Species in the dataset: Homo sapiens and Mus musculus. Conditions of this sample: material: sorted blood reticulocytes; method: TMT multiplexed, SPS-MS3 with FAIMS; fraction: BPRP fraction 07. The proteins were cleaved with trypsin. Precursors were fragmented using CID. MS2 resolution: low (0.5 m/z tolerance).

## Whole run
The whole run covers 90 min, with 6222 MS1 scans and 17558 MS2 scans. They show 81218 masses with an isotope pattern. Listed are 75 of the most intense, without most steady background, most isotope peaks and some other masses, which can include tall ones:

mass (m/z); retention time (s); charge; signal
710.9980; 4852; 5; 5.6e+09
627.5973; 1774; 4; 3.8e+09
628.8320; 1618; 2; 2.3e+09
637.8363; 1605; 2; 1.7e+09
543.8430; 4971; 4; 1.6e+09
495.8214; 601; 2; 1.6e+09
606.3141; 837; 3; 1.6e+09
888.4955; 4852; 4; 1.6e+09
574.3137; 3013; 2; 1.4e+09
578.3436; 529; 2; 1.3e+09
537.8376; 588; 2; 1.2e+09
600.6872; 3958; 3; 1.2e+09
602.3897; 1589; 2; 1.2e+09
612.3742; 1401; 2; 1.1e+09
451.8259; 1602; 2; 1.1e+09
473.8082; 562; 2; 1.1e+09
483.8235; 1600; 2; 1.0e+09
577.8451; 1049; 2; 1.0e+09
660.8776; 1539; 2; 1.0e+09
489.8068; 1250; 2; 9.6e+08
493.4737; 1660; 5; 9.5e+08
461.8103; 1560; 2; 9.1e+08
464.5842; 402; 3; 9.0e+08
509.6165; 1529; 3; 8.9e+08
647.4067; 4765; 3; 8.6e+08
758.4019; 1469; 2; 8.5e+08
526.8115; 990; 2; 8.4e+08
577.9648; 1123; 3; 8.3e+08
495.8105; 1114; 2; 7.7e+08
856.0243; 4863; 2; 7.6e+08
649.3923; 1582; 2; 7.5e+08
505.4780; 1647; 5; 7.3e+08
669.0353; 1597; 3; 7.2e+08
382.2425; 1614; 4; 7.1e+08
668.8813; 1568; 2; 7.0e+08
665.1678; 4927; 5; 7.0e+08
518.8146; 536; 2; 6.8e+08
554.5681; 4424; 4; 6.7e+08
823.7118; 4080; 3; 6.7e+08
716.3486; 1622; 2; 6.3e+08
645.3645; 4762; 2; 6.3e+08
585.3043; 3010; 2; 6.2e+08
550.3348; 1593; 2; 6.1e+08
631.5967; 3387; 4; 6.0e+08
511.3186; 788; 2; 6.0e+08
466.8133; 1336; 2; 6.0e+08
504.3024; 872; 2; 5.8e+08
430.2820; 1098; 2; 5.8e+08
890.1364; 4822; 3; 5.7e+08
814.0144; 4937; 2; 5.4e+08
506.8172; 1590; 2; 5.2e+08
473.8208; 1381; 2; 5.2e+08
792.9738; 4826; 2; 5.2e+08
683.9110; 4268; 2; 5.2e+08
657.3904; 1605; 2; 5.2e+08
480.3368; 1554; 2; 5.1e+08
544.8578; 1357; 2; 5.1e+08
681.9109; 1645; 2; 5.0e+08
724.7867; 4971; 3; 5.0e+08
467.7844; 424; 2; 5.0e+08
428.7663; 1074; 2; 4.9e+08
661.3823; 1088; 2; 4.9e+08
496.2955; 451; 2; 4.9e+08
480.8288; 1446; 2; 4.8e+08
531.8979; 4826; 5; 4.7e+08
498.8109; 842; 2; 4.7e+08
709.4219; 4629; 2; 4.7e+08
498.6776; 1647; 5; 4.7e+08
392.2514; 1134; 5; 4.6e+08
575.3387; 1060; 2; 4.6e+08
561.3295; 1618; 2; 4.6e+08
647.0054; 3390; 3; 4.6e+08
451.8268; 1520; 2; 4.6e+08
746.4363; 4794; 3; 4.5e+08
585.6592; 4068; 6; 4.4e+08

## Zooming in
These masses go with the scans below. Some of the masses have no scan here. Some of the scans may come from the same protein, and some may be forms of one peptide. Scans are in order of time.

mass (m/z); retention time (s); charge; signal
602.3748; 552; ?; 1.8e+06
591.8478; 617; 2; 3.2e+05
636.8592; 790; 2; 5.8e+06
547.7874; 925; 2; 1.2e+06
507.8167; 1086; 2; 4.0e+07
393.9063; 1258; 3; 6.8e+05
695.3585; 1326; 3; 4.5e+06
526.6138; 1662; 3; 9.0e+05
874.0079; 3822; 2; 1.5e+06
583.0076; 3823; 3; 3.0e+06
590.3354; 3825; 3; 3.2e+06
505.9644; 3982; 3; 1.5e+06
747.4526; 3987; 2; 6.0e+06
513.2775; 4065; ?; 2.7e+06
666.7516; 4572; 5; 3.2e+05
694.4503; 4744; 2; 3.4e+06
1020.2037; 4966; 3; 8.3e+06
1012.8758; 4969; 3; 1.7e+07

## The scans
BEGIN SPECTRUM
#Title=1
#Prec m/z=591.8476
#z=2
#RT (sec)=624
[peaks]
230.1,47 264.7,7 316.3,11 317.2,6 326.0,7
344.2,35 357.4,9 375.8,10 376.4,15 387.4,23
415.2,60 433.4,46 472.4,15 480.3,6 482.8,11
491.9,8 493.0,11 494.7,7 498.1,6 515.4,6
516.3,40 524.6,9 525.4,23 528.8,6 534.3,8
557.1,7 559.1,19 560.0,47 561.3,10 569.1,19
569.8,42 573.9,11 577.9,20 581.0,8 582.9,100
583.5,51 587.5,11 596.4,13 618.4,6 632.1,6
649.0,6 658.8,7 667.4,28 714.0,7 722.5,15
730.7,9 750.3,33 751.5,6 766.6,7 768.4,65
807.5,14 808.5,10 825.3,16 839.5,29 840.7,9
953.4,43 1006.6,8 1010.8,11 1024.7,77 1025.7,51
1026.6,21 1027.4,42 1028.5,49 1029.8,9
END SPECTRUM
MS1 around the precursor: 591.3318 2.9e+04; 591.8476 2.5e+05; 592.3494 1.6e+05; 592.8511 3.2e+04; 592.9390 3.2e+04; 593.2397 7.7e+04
Ions assigned: [(582.9, "parent-H2O^2+"), (768.4, "y5"), (415.2, "b2"), (433.4, "y2"), (516.3, "b3"), (344.2, "b1"), (750.3, "b5"), (839.5, "y6"), (667.4, "y4"), (387.4, "a2"), (807.5, "b6"), (596.4, "y3"), (316.3, "a1"), (840.7, "y6 iso1"), (498.1, "b3-H2O")]
Interpretation: (tmt)-NATAYGK(tmt), very strong
Protein: Protein mono-ADP-ribosyltransferase PARP14 (Parp14, Q2EMV9)

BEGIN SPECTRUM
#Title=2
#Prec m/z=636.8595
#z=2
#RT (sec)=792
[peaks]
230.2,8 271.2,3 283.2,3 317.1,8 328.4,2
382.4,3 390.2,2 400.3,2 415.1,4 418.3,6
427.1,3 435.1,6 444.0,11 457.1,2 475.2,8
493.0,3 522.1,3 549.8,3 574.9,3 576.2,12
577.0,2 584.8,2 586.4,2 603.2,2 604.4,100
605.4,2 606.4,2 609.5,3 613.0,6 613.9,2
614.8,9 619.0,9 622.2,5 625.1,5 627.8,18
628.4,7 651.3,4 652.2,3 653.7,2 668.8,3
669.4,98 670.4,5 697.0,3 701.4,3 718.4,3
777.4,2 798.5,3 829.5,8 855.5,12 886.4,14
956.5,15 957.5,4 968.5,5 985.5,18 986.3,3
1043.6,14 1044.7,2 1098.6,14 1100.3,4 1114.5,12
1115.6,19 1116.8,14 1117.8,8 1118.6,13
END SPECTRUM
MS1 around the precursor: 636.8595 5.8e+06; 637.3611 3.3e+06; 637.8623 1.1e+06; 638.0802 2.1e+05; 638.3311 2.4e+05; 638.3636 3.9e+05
Ions assigned: [(604.4, "b4"), (669.4, "y6"), (985.5, "b8"), (627.8, "parent-H2O^2+"), (956.5, "y9"), (886.4, "b7"), (1098.6, "b9"), (576.2, "a4"), (855.5, "y8"), (829.5, "b6"), (317.1, "b1"), (475.2, "b3"), (418.3, "b2"), (670.4, "y6 iso1"), (968.5, "b8-NH3"), (651.3, "y6-H2O"), (271.2, "y2-NH3"), (701.4, "b5"), (986.3, "b8 iso1"), (798.5, "y7"), (390.2, "a2"), (586.4, "b4-H2O"), (605.4, "b4 iso1")]
Interpretation: (tmt)-STGEPQGVIR, very strong
Protein: Tyrosine-protein kinase BTK (Btk, P35991)

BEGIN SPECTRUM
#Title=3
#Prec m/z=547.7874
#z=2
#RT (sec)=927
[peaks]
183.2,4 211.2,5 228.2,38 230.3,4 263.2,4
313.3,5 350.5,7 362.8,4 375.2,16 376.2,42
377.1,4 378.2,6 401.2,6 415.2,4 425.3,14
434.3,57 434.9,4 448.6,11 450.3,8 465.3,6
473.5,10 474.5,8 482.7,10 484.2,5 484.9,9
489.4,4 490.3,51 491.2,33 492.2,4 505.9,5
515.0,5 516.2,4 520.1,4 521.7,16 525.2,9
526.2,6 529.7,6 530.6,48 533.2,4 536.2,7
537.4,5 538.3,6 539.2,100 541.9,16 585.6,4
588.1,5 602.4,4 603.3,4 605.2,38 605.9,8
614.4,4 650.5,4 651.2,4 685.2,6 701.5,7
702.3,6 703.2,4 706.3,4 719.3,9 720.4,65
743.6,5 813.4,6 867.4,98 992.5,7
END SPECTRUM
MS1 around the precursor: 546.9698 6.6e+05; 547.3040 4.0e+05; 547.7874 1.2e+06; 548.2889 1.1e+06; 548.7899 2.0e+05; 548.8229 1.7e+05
Ions assigned: [(539.2, "parent-H2O^2+"), (867.4, "y5"), (720.4, "y4"), (434.3, "y5^2+"), (490.3, "y2"), (376.2, "y1"), (605.2, "b5"), (228.2, "b2"), (375.2, "b3"), (425.3, "y5-H2O^2+"), (719.3, "b6"), (211.2, "b2-NH3"), (377.1, "y1 iso1")]
Interpretation: INFDDNK(tmt), very strong
Protein: Switch-associated protein 70 (Swap70, Q6A028)

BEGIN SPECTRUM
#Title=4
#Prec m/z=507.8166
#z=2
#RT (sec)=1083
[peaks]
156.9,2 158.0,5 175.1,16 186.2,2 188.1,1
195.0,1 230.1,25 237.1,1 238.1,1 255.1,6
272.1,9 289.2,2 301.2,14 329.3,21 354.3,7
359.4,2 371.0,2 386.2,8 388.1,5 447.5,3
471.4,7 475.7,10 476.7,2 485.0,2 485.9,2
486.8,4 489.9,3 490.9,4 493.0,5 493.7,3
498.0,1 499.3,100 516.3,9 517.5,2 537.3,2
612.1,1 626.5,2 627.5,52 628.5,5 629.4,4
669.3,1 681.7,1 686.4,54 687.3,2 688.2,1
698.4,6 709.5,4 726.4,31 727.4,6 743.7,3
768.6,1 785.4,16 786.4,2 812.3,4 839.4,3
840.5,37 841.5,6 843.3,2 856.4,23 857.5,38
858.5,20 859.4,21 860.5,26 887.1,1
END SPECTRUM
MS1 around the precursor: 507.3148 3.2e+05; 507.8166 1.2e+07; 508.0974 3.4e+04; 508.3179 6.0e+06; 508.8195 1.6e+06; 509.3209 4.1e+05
Ions assigned: [(686.4, "y6"), (627.5, "b4"), (840.5, "b6"), (726.4, "b5"), (329.3, "b1"), (175.1, "y1"), (301.2, "a1"), (272.1, "y2-NH3"), (516.3, "y4"), (386.2, "b2"), (471.4, "a3"), (698.4, "a5"), (841.5, "b6 iso1"), (727.4, "b5 iso1"), (388.1, "y3"), (628.5, "b4 iso1"), (158.0, "y1-NH3"), (709.5, "b5-NH3"), (687.3, "y6 iso1"), (289.2, "y2")]
Interpretation: (tmt)-VGLQVNR, very strong
Protein: Mitochondrial 2-oxodicarboxylate carrier (Slc25a21, Q8BZ09)

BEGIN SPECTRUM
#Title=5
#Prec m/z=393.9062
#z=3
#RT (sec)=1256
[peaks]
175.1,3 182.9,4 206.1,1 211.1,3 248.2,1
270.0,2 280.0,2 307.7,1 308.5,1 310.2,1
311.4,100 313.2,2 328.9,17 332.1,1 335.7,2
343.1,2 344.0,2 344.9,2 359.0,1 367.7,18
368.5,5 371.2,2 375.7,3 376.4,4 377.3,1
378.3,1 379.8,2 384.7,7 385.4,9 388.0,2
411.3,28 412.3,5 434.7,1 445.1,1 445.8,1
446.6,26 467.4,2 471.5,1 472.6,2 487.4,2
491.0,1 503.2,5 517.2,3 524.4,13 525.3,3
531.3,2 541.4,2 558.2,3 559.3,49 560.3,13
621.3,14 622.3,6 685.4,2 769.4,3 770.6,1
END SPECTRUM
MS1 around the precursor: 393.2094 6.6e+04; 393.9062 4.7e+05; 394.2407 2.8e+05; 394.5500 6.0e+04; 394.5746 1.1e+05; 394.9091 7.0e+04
Ions assigned: [(311.4, "y5^2+"), (559.3, "b3"), (411.3, "y3"), (367.7, "y6^2+"), (328.9, "b4^2+"), (621.3, "y5"), (560.3, "b3 iso1"), (524.4, "y4"), (385.4, "b5^2+"), (622.3, "y5 iso1"), (412.3, "y3 iso1"), (376.4, "b5-H2O^2+"), (525.3, "y4 iso1"), (175.1, "y1"), (769.4, "b5"), (531.3, "a3")]
Interpretation: (tmt)-SELPIVHR, very strong

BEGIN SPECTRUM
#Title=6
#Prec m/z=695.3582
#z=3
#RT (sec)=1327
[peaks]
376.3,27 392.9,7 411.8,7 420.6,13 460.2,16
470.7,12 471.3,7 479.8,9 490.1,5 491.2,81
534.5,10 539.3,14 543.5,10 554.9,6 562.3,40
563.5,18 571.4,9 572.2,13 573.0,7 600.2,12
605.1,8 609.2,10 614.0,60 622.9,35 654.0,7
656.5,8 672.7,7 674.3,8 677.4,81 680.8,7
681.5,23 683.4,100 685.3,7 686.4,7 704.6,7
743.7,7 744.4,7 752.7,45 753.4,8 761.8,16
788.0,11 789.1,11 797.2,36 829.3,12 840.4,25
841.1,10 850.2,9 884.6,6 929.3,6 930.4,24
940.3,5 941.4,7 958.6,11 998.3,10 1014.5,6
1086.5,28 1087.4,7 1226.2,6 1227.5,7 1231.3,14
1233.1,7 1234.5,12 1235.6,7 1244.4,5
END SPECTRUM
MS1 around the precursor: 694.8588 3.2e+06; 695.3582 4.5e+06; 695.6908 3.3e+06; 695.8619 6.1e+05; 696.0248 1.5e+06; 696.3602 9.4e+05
Ions assigned: [(491.2, "y2"), (677.4, "y4"), (614.0, "b10-H2O^2+"), (752.7, "b12-H2O^2+"), (562.3, "y3"), (797.2, "b13^2+"), (622.9, "b10^2+"), (1086.5, "b8"), (376.3, "y1"), (840.4, "y5"), (761.8, "b12^2+"), (572.2, "b9^2+"), (420.6, "y5^2+"), (829.3, "b6"), (470.7, "b7-H2O^2+"), (958.6, "b7"), (998.3, "y7"), (571.4, "b3"), (479.8, "b7^2+"), (941.4, "y6"), (1087.4, "b8 iso1"), (685.3, "b4"), (554.9, "y8-H2O^2+")]
Interpretation: (tmt)-IVENGSEQGTYDADK(tmt), very strong
Protein: Protein SHQ1 homolog (Shq1, Q7TMX5)

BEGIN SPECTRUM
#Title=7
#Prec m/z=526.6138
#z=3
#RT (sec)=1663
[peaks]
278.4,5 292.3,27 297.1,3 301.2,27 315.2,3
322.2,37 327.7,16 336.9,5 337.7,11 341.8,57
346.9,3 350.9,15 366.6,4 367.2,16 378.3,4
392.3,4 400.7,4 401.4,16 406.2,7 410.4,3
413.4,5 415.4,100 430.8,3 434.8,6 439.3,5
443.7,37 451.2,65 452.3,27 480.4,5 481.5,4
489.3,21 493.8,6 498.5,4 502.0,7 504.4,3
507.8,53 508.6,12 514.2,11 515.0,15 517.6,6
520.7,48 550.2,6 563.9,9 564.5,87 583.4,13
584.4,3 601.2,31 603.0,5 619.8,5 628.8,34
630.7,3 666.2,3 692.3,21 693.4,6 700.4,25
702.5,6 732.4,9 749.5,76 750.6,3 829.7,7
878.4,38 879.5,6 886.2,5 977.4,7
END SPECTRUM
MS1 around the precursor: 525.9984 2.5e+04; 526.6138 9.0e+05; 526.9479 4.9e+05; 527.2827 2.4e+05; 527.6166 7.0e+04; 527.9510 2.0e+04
Ions assigned: [(415.4, "b5^2+"), (564.5, "b8^2+"), (749.5, "y6"), (451.2, "y3"), (507.8, "b7^2+"), (520.7, "parent-H2O^3+"), (878.4, "y7"), (443.7, "b6^2+"), (322.2, "y2"), (628.8, "b9^2+"), (601.2, "b3"), (301.2, "b3^2+"), (452.3, "y3 iso1"), (700.4, "b4"), (692.3, "y5"), (489.3, "y8^2+"), (367.2, "b1"), (350.9, "b4^2+"), (583.4, "b3-H2O"), (514.2, "b2"), (337.7, "y5-H2O^2+"), (702.5, "b10^2+"), (879.5, "y7 iso1"), (584.4, "b3-H2O iso1"), (750.6, "y6 iso1"), (346.9, "y5^2+")]
Interpretation: (tmt)-HFSVEGQLEFR, very strong
Protein: Heat shock protein HSP 90-alpha (Hsp90aa1, P07901) (or a close relative)

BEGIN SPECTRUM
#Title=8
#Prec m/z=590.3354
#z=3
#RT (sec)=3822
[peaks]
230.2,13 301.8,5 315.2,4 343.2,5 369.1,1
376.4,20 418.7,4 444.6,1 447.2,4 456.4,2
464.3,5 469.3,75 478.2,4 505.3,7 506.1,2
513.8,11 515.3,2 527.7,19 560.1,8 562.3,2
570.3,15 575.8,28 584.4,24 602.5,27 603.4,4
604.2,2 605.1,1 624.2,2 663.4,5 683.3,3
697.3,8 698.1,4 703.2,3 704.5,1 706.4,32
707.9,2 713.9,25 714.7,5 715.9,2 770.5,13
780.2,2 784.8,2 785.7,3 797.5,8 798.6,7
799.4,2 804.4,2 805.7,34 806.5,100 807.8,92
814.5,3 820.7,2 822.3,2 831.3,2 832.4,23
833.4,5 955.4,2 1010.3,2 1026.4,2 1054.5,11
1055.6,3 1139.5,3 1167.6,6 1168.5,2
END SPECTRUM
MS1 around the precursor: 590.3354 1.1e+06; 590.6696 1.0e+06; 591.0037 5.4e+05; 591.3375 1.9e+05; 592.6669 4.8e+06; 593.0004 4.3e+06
Ions assigned: nothing assigned
Interpretation: unidentified

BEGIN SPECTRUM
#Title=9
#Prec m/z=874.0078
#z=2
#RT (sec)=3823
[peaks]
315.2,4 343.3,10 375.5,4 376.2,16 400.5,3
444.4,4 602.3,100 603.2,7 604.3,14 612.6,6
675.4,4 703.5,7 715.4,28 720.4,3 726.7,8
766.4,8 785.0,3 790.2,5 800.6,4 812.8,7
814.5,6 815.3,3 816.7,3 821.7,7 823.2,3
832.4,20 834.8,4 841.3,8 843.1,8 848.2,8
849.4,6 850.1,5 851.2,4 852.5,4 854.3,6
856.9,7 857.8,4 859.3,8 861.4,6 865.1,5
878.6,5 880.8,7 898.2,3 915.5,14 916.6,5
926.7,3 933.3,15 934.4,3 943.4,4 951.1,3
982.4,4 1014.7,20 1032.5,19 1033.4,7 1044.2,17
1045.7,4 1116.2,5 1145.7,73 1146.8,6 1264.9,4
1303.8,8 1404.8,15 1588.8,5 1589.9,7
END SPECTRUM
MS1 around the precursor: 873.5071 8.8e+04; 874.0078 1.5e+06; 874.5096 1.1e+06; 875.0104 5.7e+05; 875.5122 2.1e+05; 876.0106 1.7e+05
Ions assigned: [(602.3, "y3"), (1145.7, "b8"), (715.4, "y4"), (832.4, "b5"), (1032.5, "b7"), (376.2, "y1"), (1404.8, "y10"), (933.3, "b6"), (604.3, "b3"), (915.5, "y6"), (343.3, "b1"), (1303.8, "y9"), (603.2, "y3 iso1"), (1033.4, "b7 iso1"), (1146.8, "b8 iso1"), (865.1, "parent-H2O^2+"), (916.6, "y6 iso1"), (315.2, "a1"), (444.4, "b2"), (675.4, "a4"), (934.4, "b6 iso1")]
Interpretation: (tmt)-ITC(cam)VETVIPEK(tmt), very strong
Protein: Tyrosine-protein kinase BTK (Btk, P35991)

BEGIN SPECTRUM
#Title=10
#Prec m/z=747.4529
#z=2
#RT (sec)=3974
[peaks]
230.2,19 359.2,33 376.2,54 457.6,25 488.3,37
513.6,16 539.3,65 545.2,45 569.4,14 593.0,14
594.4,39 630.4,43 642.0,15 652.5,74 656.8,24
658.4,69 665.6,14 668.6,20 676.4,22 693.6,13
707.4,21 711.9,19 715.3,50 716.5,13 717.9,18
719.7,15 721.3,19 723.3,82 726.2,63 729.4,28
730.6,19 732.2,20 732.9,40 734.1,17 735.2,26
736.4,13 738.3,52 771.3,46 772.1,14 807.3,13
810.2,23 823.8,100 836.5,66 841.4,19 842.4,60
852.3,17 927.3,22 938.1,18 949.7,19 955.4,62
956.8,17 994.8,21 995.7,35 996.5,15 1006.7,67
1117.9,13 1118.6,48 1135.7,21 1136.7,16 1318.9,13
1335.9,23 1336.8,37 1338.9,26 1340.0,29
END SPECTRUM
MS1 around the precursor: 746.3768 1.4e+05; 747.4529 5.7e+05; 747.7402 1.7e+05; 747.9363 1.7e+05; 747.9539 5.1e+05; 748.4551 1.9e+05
Ions assigned: [(723.3, "y4"), (652.5, "y3"), (658.4, "b4"), (1006.7, "y7"), (836.5, "y5"), (539.3, "y2"), (955.4, "b7"), (842.4, "b6"), (376.2, "y1"), (738.3, "parent-H2O^2+"), (1118.6, "b8"), (771.3, "b5"), (545.2, "b3"), (488.3, "b2"), (359.2, "b1"), (1135.7, "y8"), (949.7, "y6"), (1136.7, "y8 iso1")]
Interpretation: (tmt)-EEGILALYK(tmt), very strong
Protein: Mitochondrial 2-oxodicarboxylate carrier (Slc25a21, Q8BZ09)

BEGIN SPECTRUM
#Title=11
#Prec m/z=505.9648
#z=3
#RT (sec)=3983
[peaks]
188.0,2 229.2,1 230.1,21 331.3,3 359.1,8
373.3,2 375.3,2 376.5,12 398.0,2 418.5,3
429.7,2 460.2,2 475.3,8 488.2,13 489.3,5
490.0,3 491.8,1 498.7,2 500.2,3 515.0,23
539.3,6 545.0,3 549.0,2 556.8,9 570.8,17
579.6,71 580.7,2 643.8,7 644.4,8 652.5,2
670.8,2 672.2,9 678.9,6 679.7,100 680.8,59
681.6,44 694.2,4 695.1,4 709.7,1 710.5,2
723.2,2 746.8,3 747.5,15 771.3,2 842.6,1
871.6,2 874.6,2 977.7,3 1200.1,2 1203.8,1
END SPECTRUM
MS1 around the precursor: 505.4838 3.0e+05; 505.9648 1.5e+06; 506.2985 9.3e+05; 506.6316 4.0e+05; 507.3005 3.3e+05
Ions assigned: nothing assigned
Interpretation: unassigned

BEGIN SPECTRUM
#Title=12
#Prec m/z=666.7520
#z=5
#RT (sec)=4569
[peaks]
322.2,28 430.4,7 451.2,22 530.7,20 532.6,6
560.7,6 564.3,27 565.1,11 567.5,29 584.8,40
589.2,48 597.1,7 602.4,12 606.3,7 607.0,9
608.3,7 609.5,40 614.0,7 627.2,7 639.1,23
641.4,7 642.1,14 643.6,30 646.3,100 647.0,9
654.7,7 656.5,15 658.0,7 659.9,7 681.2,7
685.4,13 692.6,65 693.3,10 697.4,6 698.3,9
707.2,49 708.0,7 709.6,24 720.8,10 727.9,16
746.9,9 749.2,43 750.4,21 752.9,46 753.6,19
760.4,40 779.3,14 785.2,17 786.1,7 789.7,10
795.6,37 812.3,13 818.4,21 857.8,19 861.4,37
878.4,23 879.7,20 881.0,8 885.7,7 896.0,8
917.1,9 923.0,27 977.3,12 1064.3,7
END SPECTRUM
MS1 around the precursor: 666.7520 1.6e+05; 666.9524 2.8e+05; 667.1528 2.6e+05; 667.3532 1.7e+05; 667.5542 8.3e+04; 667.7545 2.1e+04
Against scan 7, the neutral mass is about 1751.90 Da heavier. Shared peaks include that scan's y2, y3, y6 and y7.
Ions assigned: [(707.2, "b14^3+"), (749.2, "y6"), (760.4, "b5"), (795.6, "y18^3+"), (861.4, "b18^3+ or y7-NH3"), (322.2, "y2"), (923.0, "b20^3+"), (564.3, "y4"), (709.6, "y16^3+"), (878.4, "y7"), (451.2, "y3"), (818.4, "b17^3+"), (727.9, "b10^2+"), (977.3, "y8"), (565.1, "y4 iso1"), (896.0, "y20^3+"), (430.4, "b2"), (627.2, "b4-H2O"), (606.3, "y10^2+")]
Interpretation: (tmt)-SLTNDWEEHLAVK(tmt)HFSVEGQLEFR, very strong
Protein: Heat shock protein HSP 90-alpha (Hsp90aa1, P07901)

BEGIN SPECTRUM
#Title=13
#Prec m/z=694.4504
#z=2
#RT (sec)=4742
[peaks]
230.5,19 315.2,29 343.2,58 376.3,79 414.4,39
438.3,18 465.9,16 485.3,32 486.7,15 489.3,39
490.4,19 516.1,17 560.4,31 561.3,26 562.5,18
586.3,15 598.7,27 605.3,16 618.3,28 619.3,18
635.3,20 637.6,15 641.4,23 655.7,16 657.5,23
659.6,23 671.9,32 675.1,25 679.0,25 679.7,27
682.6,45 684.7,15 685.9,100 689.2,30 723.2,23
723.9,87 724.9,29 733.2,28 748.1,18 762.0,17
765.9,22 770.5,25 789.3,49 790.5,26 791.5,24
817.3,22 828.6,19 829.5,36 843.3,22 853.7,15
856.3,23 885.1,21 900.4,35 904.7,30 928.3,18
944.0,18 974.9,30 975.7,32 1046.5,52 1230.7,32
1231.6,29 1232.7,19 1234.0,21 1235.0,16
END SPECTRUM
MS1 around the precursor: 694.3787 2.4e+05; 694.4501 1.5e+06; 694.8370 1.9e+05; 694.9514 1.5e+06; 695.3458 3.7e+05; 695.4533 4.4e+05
Ions assigned: [(376.3, "y1"), (343.2, "b1"), (489.3, "y2"), (414.4, "b2"), (485.3, "b3"), (560.4, "y3"), (974.9, "y7"), (689.2, "y4"), (315.2, "a1"), (828.6, "b6")]
Interpretation: (tmt)-LAALTEALK(tmt), very strong
Protein: Protein SHQ1 homolog (Shq1, Q7TMX5)

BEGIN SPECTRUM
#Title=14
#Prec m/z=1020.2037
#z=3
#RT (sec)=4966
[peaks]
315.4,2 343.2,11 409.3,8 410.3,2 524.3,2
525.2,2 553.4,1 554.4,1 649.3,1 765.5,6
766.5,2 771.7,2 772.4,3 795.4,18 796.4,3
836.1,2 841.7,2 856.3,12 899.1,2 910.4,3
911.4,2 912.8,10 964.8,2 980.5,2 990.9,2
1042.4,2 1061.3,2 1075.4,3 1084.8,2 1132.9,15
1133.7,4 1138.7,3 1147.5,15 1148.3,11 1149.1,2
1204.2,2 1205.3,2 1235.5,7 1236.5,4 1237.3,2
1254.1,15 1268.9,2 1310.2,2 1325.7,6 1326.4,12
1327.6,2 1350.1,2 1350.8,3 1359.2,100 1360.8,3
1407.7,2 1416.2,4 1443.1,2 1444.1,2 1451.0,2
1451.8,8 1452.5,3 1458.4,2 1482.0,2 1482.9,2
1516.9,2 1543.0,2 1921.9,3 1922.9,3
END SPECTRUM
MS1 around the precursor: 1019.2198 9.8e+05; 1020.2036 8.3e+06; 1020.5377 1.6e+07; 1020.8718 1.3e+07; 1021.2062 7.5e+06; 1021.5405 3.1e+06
Ions assigned: nothing assigned
Interpretation: none found

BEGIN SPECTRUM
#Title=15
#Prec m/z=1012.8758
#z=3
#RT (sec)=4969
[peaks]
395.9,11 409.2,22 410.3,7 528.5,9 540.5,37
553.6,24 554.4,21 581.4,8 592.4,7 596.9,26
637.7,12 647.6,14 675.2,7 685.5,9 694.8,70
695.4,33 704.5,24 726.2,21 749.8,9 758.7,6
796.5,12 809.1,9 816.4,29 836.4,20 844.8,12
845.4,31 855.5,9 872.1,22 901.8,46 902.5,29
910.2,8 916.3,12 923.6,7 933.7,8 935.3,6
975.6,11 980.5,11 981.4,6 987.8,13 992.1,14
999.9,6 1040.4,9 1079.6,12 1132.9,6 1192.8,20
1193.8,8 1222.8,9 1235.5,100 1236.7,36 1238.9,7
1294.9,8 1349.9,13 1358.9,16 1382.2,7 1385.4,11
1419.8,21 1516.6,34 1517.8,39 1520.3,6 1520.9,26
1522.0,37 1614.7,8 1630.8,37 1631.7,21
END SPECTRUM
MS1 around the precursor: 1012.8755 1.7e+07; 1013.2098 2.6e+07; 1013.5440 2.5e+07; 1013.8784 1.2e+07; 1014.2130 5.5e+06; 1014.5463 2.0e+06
Ions assigned: [(1235.5, "y11"), (901.8, "b15^2+"), (1630.8, "y15"), (540.5, "b8^2+"), (1236.7, "y11 iso1"), (1516.6, "y14"), (845.4, "b14^2+"), (596.9, "b9^2+"), (1520.9, "b12"), (553.6, "b3"), (409.2, "y3"), (1419.8, "y13"), (1631.7, "y15 iso1"), (1192.8, "b9 or b21^2+"), (647.6, "b10^2+"), (1079.6, "b8"), (980.5, "b7"), (910.2, "y8"), (675.2, "y12^2+"), (410.3, "y3 iso1"), (981.4, "b7 iso1"), (999.9, "b17^2+")]
Interpretation: (tmt)-LPIPDSQVLTINPALPVEDAAEDYAR, very strong
Protein: 6-phosphogluconolactonase (Pgls, Q9CQ60)

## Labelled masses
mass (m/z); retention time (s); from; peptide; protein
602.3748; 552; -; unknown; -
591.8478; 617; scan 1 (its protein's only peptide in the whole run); (tmt)-NATAYGK(tmt); Parp14 (rests on one peptide)
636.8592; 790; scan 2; (tmt)-STGEPQGVIR; Btk
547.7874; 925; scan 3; INFDDNK(tmt); Swap70
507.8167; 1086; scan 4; (tmt)-VGLQVNR; Slc25a21
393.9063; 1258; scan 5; (tmt)-SELPIVHR; -
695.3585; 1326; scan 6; (tmt)-IVENGSEQGTYDADK(tmt); Shq1
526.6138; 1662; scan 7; (tmt)-HFSVEGQLEFR; Hsp90aa1 (or a close relative)
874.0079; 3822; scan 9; (tmt)-ITC(cam)VETVIPEK(tmt); Btk
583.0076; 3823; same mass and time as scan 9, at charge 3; (tmt)-ITC(cam)VETVIPEK(tmt); Btk
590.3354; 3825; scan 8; unknown; -
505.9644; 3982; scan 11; unknown; -
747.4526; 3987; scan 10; (tmt)-EEGILALYK(tmt); Slc25a21
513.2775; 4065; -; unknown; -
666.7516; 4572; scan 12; (tmt)-SLTNDWEEHLAVK(tmt)HFSVEGQLEFR; Hsp90aa1
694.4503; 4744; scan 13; (tmt)-LAALTEALK(tmt); Shq1
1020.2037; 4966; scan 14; unknown; -
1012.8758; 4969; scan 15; (tmt)-LPIPDSQVLTINPALPVEDAAEDYAR; Pgls

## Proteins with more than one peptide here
- Scans 2 and 9: 2 peptides of Tyrosine-protein kinase BTK (Btk, P35991). These scans cover residues 61-71 and 323-332 of its 659 residues.
- Scans 4 and 10: 2 peptides of Mitochondrial 2-oxodicarboxylate carrier (Slc25a21, Q8BZ09). These scans cover residues 134-140 and 259-267 of its 298 residues.
- Scans 6 and 13: 2 peptides of Protein SHQ1 homolog (Shq1, Q7TMX5). These scans cover residues 55-69 and 400-408 of its 569 residues.
- Scans 7 and 12: 2 peptides of Heat shock protein HSP 90-alpha (Hsp90aa1, P07901). These scans cover residues 316-339 of its 733 residues. 1 of the peptides could also come from a close relative.